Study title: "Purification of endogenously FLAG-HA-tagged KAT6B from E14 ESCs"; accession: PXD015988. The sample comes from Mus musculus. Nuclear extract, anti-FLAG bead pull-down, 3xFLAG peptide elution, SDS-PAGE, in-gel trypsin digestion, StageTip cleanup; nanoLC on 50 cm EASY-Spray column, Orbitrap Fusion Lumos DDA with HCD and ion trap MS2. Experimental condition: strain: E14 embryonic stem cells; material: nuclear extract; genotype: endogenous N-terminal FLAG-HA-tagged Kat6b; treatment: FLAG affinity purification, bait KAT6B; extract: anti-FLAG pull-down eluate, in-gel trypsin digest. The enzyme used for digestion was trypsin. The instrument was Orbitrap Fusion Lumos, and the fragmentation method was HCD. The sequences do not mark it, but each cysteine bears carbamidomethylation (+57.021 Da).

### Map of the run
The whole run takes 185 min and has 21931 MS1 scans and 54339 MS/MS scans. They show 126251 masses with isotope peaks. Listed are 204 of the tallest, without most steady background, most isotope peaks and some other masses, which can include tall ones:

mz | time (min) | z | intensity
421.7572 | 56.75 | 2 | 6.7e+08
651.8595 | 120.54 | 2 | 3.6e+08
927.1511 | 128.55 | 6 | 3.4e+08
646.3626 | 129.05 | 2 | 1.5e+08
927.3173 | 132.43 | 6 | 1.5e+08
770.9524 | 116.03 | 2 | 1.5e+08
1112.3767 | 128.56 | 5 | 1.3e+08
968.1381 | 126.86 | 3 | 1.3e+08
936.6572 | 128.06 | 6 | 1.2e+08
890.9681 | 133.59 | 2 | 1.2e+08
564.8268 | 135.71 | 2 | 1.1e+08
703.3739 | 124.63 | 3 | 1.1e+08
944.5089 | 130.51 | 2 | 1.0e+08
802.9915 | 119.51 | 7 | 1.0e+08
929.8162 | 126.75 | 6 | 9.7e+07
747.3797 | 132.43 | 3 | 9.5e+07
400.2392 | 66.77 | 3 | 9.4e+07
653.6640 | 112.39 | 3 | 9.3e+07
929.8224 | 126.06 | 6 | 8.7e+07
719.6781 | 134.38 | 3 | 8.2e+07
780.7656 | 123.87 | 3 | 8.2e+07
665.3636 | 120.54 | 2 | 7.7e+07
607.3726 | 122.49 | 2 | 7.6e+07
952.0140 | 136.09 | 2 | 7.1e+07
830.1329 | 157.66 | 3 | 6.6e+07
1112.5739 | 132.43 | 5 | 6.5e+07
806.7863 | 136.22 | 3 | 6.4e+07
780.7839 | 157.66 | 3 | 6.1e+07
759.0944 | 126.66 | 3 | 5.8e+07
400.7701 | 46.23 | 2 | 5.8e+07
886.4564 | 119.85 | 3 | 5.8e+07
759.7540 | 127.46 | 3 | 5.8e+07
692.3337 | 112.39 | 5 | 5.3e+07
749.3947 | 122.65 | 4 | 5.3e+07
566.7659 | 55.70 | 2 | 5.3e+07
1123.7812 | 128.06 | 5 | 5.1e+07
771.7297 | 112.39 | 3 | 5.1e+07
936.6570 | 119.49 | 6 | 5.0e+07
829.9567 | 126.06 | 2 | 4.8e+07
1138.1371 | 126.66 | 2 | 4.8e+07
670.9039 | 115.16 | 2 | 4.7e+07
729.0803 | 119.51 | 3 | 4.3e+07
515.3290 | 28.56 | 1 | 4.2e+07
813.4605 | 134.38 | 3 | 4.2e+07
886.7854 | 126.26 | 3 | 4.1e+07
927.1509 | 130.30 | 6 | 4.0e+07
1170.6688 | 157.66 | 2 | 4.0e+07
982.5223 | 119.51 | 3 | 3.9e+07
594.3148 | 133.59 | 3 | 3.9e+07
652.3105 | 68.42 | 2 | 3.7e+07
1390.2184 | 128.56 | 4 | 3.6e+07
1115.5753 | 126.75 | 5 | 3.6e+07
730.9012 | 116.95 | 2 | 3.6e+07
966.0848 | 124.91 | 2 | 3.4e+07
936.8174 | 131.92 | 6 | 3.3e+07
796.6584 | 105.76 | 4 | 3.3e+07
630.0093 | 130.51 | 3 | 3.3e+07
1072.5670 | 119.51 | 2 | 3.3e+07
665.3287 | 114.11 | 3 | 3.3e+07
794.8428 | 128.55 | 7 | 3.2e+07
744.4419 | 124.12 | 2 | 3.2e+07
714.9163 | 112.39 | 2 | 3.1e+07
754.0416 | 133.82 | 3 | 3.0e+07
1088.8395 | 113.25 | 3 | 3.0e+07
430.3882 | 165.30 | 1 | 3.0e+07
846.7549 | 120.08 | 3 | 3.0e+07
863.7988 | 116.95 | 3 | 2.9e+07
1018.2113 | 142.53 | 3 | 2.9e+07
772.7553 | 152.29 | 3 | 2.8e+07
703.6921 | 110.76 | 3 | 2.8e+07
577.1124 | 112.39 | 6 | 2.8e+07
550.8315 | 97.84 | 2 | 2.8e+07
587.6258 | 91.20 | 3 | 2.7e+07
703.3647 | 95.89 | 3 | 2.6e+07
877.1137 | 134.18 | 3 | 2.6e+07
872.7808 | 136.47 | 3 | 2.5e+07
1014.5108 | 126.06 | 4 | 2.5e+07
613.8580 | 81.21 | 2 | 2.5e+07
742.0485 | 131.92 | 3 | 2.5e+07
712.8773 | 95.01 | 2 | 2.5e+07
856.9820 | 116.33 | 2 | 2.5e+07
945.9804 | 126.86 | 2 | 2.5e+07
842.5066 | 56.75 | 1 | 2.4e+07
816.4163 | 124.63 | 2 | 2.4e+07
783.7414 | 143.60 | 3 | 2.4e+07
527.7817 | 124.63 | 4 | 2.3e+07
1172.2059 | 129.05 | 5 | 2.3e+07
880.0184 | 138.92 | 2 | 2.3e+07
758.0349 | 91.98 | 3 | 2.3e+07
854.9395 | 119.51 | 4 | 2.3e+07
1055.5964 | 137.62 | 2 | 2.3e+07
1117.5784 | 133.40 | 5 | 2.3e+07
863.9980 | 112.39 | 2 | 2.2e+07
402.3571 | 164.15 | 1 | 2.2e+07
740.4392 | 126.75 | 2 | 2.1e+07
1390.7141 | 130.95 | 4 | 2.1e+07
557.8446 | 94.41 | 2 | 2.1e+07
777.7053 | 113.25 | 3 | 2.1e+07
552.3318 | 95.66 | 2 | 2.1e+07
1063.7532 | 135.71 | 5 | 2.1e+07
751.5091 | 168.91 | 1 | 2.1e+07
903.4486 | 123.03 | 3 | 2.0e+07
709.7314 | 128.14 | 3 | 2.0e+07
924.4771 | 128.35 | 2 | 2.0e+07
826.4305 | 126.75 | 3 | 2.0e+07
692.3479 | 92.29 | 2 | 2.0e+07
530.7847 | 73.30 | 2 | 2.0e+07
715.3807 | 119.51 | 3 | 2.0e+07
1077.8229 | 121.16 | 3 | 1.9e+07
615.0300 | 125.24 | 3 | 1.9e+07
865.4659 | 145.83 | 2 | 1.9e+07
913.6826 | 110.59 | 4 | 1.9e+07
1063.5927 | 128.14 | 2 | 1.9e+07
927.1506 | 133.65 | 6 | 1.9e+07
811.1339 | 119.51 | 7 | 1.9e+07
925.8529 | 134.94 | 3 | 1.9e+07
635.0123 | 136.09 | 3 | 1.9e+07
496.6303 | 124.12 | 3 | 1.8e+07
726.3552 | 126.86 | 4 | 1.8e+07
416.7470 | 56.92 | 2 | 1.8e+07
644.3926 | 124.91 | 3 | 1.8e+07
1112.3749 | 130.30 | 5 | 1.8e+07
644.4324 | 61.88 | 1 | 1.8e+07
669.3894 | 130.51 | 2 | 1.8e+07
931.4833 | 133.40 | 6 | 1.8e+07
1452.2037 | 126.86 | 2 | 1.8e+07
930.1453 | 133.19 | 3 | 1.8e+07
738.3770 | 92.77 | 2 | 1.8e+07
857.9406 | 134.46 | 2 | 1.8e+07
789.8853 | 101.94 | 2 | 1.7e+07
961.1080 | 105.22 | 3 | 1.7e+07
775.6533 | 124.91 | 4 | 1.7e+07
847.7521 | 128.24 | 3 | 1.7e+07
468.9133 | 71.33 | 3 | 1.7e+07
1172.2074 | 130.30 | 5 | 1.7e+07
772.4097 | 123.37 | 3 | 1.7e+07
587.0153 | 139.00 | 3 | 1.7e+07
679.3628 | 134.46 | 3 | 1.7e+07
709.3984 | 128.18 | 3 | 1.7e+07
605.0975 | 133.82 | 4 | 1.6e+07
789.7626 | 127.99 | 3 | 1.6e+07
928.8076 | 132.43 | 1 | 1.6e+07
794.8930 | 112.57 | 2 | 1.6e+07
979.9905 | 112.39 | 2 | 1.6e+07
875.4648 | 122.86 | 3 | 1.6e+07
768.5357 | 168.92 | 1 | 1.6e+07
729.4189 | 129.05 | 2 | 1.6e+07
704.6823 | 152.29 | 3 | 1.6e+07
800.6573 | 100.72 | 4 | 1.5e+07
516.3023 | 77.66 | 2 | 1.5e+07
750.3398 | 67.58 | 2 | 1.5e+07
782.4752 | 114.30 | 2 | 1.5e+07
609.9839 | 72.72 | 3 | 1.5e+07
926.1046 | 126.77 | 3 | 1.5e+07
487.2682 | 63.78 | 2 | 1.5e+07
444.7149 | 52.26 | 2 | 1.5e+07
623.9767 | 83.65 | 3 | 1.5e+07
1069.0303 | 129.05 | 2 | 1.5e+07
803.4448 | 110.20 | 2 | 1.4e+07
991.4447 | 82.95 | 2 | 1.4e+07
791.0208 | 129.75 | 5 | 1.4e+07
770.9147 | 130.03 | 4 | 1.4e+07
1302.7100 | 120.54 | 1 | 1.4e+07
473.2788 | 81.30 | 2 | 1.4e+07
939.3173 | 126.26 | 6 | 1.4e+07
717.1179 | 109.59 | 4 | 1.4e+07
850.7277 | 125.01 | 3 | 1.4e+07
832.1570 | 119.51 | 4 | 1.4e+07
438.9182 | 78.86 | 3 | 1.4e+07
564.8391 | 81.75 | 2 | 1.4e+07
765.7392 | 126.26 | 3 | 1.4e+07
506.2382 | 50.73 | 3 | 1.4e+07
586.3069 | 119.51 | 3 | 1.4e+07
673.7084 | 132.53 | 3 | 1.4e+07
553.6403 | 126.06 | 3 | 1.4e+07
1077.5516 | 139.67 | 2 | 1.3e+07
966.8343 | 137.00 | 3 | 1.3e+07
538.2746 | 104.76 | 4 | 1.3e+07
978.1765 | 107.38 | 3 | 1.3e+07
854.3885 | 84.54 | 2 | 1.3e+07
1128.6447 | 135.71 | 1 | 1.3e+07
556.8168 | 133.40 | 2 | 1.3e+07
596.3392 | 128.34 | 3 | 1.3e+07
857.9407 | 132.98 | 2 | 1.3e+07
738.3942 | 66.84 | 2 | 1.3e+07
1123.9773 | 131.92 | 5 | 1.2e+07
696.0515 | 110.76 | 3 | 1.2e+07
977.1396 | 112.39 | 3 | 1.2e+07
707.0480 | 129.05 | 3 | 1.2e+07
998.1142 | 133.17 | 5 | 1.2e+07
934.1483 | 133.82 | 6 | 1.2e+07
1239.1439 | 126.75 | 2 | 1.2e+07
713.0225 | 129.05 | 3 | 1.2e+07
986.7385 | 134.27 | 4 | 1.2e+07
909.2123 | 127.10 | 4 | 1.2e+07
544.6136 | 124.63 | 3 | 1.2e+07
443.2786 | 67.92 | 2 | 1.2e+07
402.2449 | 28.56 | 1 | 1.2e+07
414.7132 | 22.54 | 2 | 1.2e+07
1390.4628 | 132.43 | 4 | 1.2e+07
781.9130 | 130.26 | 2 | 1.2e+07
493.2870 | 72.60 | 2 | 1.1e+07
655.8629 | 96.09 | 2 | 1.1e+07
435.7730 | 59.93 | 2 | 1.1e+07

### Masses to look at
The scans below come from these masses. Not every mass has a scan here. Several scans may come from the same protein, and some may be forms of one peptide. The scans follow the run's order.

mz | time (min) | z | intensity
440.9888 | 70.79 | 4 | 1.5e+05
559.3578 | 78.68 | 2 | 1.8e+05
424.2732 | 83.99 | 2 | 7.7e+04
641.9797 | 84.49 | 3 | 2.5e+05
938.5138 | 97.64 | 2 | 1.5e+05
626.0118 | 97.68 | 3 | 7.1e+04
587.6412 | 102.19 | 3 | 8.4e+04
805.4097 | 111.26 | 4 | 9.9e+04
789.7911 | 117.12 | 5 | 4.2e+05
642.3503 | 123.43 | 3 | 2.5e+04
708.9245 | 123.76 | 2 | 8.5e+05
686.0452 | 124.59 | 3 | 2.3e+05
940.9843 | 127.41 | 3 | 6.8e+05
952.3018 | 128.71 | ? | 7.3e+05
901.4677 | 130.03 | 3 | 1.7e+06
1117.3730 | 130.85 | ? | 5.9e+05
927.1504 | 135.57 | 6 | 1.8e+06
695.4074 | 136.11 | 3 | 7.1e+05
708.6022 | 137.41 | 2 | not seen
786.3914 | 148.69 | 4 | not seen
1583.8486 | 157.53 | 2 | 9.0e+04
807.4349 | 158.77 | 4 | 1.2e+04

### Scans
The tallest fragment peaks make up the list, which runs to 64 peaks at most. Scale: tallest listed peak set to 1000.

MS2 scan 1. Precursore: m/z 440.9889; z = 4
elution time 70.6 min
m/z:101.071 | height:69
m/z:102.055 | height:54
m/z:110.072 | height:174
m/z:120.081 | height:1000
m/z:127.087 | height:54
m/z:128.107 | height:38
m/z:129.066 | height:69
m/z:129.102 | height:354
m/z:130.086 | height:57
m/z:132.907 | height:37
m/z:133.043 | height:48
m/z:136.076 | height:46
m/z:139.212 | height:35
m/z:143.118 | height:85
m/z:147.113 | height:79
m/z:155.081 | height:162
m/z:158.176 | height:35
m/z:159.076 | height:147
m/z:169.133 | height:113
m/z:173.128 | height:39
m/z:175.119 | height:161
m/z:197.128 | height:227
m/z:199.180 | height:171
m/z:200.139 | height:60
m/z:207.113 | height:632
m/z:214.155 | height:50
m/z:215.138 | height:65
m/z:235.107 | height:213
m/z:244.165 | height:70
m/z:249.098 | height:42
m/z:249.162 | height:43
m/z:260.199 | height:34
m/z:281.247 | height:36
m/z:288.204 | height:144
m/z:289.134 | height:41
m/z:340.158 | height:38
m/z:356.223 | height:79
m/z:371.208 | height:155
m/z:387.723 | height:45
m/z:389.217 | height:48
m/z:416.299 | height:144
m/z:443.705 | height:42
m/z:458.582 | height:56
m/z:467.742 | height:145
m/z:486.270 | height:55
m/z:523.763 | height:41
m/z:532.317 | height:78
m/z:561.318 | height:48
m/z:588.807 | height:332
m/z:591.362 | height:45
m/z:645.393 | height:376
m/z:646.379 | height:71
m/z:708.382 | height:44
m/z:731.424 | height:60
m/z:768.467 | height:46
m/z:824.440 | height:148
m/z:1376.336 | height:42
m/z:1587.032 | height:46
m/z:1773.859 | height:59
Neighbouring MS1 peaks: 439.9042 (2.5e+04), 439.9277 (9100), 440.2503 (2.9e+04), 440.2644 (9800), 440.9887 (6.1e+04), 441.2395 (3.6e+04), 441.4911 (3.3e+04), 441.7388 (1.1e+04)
Candidates:
- QIFPVLECKDDLRK, 99%
Peak identities:
* 120.081 = immonium F
* 129.102 = y1-H2O
* 588.807 = y9++
* 371.208 = b3-H2O
* 467.742 = y7++
* 416.299 = y3
* 147.113 = y1
* 101.071 = a1
* 200.139 = y3-NH3++
* 130.086 = y1-NH3
* 486.270 = b4
* 102.055 = immonium E
* 214.155 = a2
* 133.043 = immonium C(cam)
* 389.217 = b3
* 387.723 = y6++

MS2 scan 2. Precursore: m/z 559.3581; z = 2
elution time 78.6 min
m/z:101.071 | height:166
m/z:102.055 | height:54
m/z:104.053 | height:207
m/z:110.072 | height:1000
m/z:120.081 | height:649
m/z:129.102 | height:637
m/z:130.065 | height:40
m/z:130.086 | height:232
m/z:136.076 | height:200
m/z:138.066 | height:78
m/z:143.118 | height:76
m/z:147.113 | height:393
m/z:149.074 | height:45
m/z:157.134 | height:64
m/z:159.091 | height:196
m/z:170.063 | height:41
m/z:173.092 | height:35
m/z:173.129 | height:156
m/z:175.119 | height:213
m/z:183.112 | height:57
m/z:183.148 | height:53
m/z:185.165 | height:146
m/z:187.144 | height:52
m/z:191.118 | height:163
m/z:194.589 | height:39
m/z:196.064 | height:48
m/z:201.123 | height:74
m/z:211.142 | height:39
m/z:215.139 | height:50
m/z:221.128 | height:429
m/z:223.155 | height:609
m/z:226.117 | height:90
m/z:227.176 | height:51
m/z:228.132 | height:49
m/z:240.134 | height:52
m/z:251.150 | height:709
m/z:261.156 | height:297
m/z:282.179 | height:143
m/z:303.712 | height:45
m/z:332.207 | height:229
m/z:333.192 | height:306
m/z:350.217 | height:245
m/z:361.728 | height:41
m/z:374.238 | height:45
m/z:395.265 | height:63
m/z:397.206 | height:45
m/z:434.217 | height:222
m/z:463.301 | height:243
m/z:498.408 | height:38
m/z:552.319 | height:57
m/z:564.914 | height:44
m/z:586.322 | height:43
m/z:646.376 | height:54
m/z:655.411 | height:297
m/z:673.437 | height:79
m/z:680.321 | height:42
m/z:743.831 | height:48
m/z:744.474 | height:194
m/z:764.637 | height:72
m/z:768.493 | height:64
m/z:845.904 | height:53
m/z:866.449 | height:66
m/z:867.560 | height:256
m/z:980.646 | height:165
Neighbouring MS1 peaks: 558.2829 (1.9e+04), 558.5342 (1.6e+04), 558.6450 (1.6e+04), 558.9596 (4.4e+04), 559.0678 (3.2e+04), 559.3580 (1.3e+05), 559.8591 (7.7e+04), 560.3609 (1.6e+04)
Candidates:
- HLVLPIALNK, 99%
Peak identities:
* 110.072 = immonium H
* 251.150 = b2
* 129.102 = y1-H2O
* 223.155 = a2
* 147.113 = y1
* 655.411 = y6
* 261.156 = y2
* 867.560 = y8
* 350.217 = b3
* 463.301 = b4
* 130.086 = y1-NH3
* 332.207 = b3-H2O
* 744.474 = b7
* 980.646 = y9
* 282.179 = int. PIA
* 673.437 = b6
* 768.493 = y7
* 395.265 = int. LPIA
* 183.148 = int. LP-CO
* 228.132 = int. LN
* 374.238 = y3
* 211.142 = int. LP

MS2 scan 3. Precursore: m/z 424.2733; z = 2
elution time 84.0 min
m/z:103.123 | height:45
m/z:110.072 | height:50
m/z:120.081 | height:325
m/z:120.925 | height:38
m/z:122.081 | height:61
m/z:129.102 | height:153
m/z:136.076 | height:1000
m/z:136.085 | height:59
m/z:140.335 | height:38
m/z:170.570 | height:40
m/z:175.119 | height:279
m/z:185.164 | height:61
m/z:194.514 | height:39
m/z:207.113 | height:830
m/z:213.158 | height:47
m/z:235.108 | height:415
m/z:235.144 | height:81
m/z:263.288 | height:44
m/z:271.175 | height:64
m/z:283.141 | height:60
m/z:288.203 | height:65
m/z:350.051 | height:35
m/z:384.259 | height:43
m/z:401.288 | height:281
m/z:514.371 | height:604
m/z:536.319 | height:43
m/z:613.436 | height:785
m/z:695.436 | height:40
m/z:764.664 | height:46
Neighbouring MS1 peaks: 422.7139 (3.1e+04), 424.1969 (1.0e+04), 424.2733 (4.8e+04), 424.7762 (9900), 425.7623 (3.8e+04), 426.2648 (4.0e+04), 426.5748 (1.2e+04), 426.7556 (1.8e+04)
Candidates:
- AYVLLLR, 99%
Peak identities:
* 136.076 = immonium Y
* 207.113 = a2
* 613.436 = y5
* 514.371 = y4
* 235.108 = b2
* 401.288 = y3
* 175.119 = y1
* 288.203 = y2
* 271.175 = y2-NH3
* 185.164 = int. VL-CO
* 213.158 = int. VL
* 384.259 = y3-NH3

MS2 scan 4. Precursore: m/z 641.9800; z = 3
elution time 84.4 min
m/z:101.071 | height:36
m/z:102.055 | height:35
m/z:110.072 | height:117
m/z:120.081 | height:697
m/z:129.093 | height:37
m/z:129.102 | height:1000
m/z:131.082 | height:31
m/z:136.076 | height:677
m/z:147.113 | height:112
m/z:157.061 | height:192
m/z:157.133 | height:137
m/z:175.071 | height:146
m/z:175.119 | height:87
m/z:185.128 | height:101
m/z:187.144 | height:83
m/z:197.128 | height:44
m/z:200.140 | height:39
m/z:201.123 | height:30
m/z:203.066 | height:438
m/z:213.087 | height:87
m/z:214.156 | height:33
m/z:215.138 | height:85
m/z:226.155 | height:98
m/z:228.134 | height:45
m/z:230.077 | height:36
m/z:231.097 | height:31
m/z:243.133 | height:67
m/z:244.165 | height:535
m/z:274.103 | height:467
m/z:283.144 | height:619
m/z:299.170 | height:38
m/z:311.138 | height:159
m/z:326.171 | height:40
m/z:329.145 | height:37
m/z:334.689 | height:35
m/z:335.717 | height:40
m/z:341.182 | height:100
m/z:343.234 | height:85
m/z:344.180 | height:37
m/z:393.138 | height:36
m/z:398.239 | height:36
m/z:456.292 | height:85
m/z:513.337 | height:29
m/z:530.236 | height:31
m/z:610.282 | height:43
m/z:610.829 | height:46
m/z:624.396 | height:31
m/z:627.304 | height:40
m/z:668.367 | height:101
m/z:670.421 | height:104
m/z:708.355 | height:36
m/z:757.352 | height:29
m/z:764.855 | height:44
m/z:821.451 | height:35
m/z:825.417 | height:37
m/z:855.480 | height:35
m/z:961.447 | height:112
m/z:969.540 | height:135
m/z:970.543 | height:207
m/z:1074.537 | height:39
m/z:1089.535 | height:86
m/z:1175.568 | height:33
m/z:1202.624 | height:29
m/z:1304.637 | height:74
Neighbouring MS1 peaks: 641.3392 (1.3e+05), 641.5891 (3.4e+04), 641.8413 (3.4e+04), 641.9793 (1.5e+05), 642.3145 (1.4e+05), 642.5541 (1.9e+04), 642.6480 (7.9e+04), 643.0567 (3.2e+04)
Candidates: unidentified

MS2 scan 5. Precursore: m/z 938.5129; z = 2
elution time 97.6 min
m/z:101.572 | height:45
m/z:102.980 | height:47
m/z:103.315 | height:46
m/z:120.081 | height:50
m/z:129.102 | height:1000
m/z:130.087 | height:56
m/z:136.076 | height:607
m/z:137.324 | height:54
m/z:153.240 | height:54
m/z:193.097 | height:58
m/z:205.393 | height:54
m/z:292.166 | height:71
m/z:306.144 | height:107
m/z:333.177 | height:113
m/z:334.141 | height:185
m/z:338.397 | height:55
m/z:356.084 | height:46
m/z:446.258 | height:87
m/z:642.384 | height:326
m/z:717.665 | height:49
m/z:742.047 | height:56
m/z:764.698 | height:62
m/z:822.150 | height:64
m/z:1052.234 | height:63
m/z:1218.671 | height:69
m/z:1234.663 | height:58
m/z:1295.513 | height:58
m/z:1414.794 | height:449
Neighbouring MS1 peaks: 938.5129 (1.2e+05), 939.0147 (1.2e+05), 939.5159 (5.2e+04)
Candidates:
- (ac)-AGYKPVAIQTYPVLGEK, 90%
Peak identities:
* 129.102 = y1-H2O
* 136.076 = immonium Y
* 1414.794 = y13
* 642.384 = y6
* 334.141 = b3
* 333.177 = y3
* 306.144 = a3
* 446.258 = y4
* 292.166 = int. YK
* 1218.671 = y11
* 1234.663 = b11
* 130.087 = y1-NH3

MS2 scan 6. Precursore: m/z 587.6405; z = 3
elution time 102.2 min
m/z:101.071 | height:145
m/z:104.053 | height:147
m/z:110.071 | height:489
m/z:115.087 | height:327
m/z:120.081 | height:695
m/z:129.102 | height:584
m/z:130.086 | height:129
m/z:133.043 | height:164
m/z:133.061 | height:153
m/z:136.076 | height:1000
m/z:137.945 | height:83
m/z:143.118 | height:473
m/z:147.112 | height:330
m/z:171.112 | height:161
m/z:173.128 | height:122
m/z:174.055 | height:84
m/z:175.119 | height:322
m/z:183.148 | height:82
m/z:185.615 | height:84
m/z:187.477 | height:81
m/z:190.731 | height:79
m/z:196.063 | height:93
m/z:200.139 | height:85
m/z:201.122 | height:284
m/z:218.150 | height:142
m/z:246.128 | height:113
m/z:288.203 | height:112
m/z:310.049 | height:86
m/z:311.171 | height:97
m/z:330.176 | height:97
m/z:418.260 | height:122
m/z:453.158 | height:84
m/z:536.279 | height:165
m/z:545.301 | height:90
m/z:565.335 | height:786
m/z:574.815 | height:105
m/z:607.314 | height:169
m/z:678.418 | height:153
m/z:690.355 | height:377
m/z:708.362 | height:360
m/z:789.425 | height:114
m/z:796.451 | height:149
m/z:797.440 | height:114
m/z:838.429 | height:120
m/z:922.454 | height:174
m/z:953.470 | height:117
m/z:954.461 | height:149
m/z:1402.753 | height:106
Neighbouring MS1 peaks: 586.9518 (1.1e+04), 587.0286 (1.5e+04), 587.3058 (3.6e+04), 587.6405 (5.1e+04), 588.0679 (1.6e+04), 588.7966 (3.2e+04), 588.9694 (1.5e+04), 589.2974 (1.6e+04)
Candidates:
- AVDHLATVDCIFSLAK via the M+1 peak, 99%
Peak identities:
* 565.335 = y5
* 120.081 = immonium F
* 129.102 = y1-H2O
* 110.071 = immonium H
* 143.118 = a2
* 690.355 = b7-H2O
* 708.362 = b7
* 147.112 = y1
* 201.122 = y2-NH3
* 922.454 = b9
* 607.314 = b6
* 536.279 = b5
* 133.043 = immonium C(cam)
* 171.112 = b2
* 678.418 = y6
* 218.150 = y2
* 130.086 = y1-NH3
* 418.260 = y4
* 838.429 = y7
* 953.470 = y8
* 789.425 = b8-H2O
* 200.139 = y2-H2O

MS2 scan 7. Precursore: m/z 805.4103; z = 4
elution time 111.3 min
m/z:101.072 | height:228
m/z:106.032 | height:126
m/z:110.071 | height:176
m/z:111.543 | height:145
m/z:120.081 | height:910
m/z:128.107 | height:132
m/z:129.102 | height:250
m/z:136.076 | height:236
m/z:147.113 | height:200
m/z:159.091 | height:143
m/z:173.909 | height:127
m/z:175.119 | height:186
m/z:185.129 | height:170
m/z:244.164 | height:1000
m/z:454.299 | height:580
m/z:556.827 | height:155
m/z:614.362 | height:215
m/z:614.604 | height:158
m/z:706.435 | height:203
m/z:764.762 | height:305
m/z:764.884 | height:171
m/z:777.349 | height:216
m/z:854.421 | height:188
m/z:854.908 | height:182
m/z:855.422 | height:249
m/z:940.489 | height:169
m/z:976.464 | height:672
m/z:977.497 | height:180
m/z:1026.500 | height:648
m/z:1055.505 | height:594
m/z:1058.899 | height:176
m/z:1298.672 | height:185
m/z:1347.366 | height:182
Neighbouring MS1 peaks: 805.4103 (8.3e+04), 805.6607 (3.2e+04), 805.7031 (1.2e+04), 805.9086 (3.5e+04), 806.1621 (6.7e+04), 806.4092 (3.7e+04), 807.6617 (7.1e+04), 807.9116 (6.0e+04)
Candidates:
- CGHLTADVQVFPRPEPFVIDEEIDPIPK, 90%
Peak identities:
* 244.164 = y2
* 120.081 = immonium F
* 976.464 = b17++
* 1055.505 = y9
* 454.299 = y4
* 129.102 = y1-H2O
* 101.072 = immonium Q
* 147.113 = y1
* 854.421 = b15++
* 110.071 = immonium H
* 940.489 = y8

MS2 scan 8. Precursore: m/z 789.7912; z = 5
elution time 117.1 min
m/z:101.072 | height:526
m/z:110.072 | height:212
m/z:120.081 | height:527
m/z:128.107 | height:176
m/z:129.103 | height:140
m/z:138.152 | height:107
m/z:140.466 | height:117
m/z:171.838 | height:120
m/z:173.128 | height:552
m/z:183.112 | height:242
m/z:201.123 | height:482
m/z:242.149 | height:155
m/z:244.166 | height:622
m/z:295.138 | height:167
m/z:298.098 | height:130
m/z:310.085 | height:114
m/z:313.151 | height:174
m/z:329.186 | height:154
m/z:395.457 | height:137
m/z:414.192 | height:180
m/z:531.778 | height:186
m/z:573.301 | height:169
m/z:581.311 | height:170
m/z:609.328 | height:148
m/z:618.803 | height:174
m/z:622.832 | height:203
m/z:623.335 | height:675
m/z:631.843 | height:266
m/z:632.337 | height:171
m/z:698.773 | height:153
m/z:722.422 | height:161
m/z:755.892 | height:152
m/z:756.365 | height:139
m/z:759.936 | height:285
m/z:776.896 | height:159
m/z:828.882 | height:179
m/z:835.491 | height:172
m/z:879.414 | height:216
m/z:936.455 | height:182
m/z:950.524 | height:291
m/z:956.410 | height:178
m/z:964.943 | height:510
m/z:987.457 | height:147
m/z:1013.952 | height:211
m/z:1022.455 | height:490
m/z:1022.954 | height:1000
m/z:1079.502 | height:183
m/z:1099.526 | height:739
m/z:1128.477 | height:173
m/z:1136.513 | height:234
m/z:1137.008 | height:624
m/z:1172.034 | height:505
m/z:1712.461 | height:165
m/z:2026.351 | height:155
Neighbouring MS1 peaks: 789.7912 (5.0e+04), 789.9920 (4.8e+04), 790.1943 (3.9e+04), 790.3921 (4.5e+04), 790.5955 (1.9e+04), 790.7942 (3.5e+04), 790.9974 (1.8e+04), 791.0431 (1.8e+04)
Candidates:
- VTSAIHLIDPNTLQVADIDGNTFWSHPFNSLCHPK, 90%
Peak identities:
* 1022.954 = y17++ isotope
* 1099.526 = y9
* 623.335 = b12-NH3++
* 1137.008 = y19++ isotope
* 244.166 = y2
* 173.128 = a2
* 120.081 = immonium F
* 101.072 = immonium Q
* 964.943 = y16++
* 1172.034 = y20++
* 1022.455 = y17++
* 201.123 = b2
* 950.524 = b9
* 631.843 = b12++
* 183.112 = b2-H2O
* 1136.513 = y19++
* 879.414 = y14++
* 110.072 = immonium H
* 1013.952 = y17-NH3++
* 622.832 = b12-H2O++
* 828.882 = y13++
* 313.151 = int. PNT
* 618.803 = y10++
* 835.491 = b8
* 581.311 = b11++
* 295.138 = int. PNT-H2O
* 722.422 = b7
* 242.149 = int. LQ
* 609.328 = b6
* 129.103 = y1-H2O
* 298.098 = int. CH

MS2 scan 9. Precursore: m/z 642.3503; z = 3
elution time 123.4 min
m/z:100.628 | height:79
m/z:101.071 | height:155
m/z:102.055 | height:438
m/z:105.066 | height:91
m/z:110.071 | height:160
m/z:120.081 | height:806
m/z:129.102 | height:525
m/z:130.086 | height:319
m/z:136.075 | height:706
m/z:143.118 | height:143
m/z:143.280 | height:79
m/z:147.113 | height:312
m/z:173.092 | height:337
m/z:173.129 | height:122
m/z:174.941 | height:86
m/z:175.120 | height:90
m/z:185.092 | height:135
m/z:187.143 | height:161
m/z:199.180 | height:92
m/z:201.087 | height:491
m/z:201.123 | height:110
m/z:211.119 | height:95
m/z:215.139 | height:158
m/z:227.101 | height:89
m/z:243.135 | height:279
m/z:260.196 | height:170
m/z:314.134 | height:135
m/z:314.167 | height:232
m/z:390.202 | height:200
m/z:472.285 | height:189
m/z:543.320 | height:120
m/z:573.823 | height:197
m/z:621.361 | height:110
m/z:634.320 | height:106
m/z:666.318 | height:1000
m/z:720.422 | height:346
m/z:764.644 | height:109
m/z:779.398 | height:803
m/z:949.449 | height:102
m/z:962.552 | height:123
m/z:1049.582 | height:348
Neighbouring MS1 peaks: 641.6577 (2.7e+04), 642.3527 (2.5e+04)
Candidates:
- ARPPEDLPSEIVDFVLK, 99%
Peak identities:
* 666.318 = b6
* 120.081 = immonium F
* 779.398 = b7
* 129.102 = y1-H2O
* 102.055 = immonium E
* 1049.582 = y9
* 720.422 = y6
* 130.086 = y1-NH3
* 147.113 = y1
* 243.135 = int. EI
* 390.202 = b7++
* 573.823 = y10++
* 260.196 = y2
* 215.139 = int. EI-CO
* 185.092 = int. PS
* 314.134 = int. PSE
* 962.552 = y8
* 621.361 = y5
* 211.119 = b2-NH3
* 227.101 = int. PE

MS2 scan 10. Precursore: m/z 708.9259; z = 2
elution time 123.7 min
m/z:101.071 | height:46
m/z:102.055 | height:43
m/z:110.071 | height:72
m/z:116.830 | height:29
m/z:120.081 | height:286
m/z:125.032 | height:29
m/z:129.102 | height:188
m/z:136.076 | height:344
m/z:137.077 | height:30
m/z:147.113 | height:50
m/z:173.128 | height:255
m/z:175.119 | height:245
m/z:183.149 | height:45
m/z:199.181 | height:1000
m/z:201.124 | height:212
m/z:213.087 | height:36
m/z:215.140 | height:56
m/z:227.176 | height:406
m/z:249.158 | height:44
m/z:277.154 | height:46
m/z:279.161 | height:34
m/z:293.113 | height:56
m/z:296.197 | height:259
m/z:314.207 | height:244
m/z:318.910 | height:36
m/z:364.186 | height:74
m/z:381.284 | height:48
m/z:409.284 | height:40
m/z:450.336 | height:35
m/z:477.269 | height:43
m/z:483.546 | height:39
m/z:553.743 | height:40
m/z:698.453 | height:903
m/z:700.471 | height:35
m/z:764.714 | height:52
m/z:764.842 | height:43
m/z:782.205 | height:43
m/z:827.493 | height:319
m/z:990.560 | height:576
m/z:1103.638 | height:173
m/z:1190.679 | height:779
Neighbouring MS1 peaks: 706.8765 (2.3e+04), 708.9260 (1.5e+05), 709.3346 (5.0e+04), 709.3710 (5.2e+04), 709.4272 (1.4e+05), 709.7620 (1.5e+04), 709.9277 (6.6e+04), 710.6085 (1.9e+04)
Candidates:
- LISLYEPLLSLR, 99%
Peak identities:
* 199.181 = a2
* 698.453 = y6
* 1190.679 = y10
* 990.560 = y8
* 227.176 = b2
* 136.076 = immonium Y
* 827.493 = y7
* 296.197 = b3-H2O
* 173.128 = int. IS-CO
* 175.119 = y1
* 314.207 = b3
* 201.124 = int. IS
* 1103.638 = y9
* 364.186 = int. SLY
* 293.113 = int. YE
* 277.154 = int. LY
* 249.158 = int. LY-CO
* 477.269 = int. ISLY
* 102.055 = immonium E
* 409.284 = b4-H2O
* 137.077 = immonium Y isotope

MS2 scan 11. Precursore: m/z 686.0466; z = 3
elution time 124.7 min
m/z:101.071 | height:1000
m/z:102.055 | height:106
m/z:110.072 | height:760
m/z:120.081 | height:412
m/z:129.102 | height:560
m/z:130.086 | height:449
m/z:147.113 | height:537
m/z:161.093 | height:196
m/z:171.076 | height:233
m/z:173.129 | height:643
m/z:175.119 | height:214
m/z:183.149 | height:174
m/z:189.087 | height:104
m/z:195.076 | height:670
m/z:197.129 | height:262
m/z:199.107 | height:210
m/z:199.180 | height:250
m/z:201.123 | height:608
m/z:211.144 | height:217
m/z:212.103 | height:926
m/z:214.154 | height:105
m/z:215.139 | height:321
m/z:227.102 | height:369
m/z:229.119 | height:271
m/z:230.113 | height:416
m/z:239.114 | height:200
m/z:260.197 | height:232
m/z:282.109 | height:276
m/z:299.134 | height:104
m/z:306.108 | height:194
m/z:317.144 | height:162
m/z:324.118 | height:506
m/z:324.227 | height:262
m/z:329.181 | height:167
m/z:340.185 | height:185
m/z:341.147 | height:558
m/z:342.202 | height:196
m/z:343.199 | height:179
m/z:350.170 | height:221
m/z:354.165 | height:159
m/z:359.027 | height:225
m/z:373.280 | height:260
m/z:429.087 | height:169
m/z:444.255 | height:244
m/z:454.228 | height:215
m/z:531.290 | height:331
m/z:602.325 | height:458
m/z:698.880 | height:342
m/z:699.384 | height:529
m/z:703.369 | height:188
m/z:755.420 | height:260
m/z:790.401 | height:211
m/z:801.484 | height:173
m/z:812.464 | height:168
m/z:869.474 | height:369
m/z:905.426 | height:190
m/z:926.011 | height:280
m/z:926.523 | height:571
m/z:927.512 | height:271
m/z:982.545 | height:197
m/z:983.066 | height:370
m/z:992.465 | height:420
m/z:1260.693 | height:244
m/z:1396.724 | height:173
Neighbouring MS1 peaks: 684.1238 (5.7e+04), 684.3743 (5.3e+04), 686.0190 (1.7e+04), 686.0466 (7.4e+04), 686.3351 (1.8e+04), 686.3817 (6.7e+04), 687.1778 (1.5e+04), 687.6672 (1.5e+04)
Candidates:
- SLQPLLISVLSDSTASPTAR, 99%
Peak identities:
* 101.071 = immonium Q
* 173.129 = a2
* 201.123 = b2
* 602.325 = y6
* 992.465 = y10
* 531.290 = y5
* 444.255 = y4
* 175.119 = y1
* 790.401 = y8
* 905.426 = y9
* 703.369 = y7
* 329.181 = b3

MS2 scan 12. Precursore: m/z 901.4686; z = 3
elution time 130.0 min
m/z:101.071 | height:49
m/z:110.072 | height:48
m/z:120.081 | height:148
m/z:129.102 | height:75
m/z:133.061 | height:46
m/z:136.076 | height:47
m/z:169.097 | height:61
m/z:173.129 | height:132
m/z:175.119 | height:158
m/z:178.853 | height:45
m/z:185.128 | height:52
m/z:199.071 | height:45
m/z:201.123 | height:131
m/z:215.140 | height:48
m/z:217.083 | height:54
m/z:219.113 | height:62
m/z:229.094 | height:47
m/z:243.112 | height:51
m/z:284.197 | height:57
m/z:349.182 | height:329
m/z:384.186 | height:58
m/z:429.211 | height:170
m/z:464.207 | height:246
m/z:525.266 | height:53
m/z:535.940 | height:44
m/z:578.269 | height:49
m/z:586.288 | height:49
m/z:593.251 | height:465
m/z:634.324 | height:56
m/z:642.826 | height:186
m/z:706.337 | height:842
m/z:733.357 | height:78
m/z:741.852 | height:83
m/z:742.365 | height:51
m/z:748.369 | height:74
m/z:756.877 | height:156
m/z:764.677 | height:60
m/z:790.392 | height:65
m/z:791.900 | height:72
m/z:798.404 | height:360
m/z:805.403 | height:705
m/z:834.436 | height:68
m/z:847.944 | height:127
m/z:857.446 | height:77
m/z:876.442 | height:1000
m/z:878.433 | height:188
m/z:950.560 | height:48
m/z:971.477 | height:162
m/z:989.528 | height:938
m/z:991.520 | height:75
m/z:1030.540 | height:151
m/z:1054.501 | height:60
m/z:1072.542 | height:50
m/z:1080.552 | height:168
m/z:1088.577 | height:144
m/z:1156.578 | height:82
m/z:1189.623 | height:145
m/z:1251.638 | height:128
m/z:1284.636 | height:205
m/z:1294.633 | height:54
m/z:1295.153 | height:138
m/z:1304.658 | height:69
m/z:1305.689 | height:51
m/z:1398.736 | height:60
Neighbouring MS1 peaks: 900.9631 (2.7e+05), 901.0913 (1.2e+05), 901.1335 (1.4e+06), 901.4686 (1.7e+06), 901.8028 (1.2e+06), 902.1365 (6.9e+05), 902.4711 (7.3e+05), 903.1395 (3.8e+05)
Candidates:
- ISNNITLREDQLDTVLAVLEDSSR via the M+1 peak, 85%
Peak identities:
* 876.442 = y8
* 989.528 = y9
* 706.337 = y6
* 805.403 = y7
* 593.251 = y5
* 798.404 = b14-H2O++
* 349.182 = y3
* 464.207 = y4
* 1284.636 = b11
* 642.826 = b11++
* 429.211 = b4
* 1080.552 = y19++
* 175.119 = y1
* 756.877 = b13++
* 1189.623 = y11
* 1088.577 = y10
* 173.129 = a2
* 201.123 = b2
* 847.944 = b15-H2O++
* 1156.578 = b10
* 748.369 = b13-NH3++
* 1304.658 = y12
* 284.197 = int. VLA
* 634.324 = b11-NH3++
* 217.083 = int. DT
* 525.266 = b5-NH3
* 185.128 = int. LA
* 101.071 = immonium Q
* 229.094 = int. NN
* 199.071 = int. DT-H2O

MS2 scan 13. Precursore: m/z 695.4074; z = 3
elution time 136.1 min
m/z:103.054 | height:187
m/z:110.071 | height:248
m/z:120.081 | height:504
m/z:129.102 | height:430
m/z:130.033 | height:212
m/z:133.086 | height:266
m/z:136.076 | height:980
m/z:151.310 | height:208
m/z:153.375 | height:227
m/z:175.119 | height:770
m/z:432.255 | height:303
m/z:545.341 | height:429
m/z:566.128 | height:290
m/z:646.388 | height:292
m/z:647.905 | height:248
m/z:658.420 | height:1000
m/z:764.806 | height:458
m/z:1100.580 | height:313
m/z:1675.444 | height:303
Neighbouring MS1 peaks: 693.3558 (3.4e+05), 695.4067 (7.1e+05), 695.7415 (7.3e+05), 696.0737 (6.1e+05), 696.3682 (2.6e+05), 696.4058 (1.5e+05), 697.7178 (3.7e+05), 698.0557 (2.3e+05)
Candidates:
- KFLTGLEPDVINVLIGSIR, 90%
Peak identities:
* 658.420 = y6
* 175.119 = y1
* 120.081 = immonium F
* 545.341 = y5
* 1100.580 = b10
* 432.255 = y4

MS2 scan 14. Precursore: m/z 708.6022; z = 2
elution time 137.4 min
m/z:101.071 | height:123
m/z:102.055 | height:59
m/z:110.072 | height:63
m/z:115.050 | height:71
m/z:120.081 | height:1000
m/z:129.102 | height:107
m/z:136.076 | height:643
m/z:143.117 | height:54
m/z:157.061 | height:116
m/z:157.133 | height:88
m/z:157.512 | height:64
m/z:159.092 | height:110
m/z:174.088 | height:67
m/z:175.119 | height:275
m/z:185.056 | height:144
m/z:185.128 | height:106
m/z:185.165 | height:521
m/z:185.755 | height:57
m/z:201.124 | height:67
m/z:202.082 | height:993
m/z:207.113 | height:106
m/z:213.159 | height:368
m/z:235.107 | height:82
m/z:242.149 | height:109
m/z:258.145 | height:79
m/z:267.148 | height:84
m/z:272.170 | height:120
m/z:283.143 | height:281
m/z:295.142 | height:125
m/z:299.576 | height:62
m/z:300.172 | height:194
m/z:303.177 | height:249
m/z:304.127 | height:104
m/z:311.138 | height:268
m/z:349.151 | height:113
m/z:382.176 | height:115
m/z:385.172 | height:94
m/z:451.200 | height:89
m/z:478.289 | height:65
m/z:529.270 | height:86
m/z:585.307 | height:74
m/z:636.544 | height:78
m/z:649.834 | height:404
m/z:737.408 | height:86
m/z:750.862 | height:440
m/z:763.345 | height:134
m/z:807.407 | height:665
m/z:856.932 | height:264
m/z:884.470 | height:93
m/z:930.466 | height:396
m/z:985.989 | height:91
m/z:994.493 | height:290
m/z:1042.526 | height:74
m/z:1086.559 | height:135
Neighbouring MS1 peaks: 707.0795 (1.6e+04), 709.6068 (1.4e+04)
Candidates: unassigned

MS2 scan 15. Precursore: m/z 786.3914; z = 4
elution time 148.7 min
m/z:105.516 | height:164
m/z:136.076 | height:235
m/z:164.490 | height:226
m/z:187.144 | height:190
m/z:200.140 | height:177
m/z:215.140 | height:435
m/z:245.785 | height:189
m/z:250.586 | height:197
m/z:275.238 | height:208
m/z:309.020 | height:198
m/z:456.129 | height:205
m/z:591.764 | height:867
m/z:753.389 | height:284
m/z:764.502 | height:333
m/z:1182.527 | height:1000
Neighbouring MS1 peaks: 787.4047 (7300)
Candidates:
- LTPISVLDHALESLDN(deam)LQPGDCIVCFSK, 30%
- LTPISVLDHALESLDNLQPGDCIVCFSK via the M+1 peak, 20%
- LTPISVLDHALESLDNLQ(deam)PGDCIVCFSK, 10%
Peak identities under the best match:
* 1182.527 = y10
* 591.764 = y10++
* 215.140 = b2
* 753.389 = y6
* 187.144 = a2

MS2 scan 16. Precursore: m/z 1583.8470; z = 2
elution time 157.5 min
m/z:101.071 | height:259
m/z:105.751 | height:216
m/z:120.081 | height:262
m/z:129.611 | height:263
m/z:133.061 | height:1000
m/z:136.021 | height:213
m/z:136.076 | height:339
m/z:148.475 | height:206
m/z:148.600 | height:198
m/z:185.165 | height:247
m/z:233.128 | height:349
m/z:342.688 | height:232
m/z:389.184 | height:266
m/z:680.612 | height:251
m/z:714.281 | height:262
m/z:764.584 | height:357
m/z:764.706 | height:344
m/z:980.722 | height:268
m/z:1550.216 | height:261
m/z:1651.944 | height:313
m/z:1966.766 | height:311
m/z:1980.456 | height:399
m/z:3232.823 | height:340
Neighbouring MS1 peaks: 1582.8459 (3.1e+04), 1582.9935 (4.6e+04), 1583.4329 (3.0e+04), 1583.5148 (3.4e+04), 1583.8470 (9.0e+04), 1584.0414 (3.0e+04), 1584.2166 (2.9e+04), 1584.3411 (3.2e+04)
Candidates: unassigned

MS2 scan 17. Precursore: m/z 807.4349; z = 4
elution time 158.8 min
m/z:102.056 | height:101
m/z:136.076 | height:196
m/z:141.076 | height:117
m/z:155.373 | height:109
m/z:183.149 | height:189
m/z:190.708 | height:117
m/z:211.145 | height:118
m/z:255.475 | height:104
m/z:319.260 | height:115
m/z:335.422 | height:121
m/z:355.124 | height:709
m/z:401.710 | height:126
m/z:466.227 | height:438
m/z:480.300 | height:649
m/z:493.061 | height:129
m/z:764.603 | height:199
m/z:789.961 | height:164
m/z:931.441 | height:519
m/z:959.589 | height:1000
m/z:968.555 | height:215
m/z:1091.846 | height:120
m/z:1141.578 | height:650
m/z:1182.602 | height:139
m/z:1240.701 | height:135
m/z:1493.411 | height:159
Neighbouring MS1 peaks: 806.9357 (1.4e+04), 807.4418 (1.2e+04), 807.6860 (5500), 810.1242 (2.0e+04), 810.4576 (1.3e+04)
Candidates:
- SAAVQLIWVVSQLYPESIVPIPSSNEEIR via the M+2 peak, 60%
Peak identities:
* 1141.578 = y10
* 931.441 = y8
* 466.227 = y8++
* 968.555 = b9
* 136.076 = immonium Y
* 102.056 = immonium E

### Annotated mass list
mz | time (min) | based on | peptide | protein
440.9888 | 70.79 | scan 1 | QIFPVLECKDDLRK | Supv3l1
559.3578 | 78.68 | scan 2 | HLVLPIALNK | Ints14
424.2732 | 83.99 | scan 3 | AYVLLLR | Timeless
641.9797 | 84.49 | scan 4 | not assigned | -
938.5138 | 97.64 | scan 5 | (ac)-AGYKPVAIQTYPVLGEK | Utp15
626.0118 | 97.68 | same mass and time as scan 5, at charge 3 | (ac)-AGYKPVAIQTYPVLGEK | Utp15
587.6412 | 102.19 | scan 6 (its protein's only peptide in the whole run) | AVDHLATVDCIFSLAK via the M+1 peak | Msh3 (rests on one peptide)
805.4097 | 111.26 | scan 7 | CGHLTADVQVFPRPEPFVIDEEIDPIPK | Ints14
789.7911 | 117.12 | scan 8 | VTSAIHLIDPNTLQVADIDGNTFWSHPFNSLCHPK | Nmd3
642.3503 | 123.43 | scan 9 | ARPPEDLPSEIVDFVLK | a variant or close relative of Kmt2b
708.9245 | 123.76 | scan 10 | LISLYEPLLSLR | Nepro
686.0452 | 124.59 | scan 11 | SLQPLLISVLSDSTASPTAR | Ifrd2
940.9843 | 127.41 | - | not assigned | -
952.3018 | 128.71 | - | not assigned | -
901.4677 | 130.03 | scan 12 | ISNNITLREDQLDTVLAVLEDSSR via the M+1 peak | Ints4
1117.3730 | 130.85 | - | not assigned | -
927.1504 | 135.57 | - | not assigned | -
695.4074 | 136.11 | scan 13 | KFLTGLEPDVINVLIGSIR | Kmt2b
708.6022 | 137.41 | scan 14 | not assigned | -
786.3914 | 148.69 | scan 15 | LTPISVLDHALESLDN(deam)LQPGDCIVCFSK (only a guess) | Supv3l1, if the peptide is right
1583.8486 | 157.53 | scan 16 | not assigned | -
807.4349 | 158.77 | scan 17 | SAAVQLIWVVSQLYPESIVPIPSSNEEIR via the M+2 peak (uncertain) | Ints4, if the peptide is right

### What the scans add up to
- Scans 2 and 7: 2 peptides of Integrator complex subunit 14 (Ints14, Q8R3P6). These scans cover residues 218-245 and 271-280 of its 515 residues.
- Scans 9 and 13: 2 peptides of Histone-lysine N-methyltransferase 2B (Kmt2b, O08550) or of its close relatives.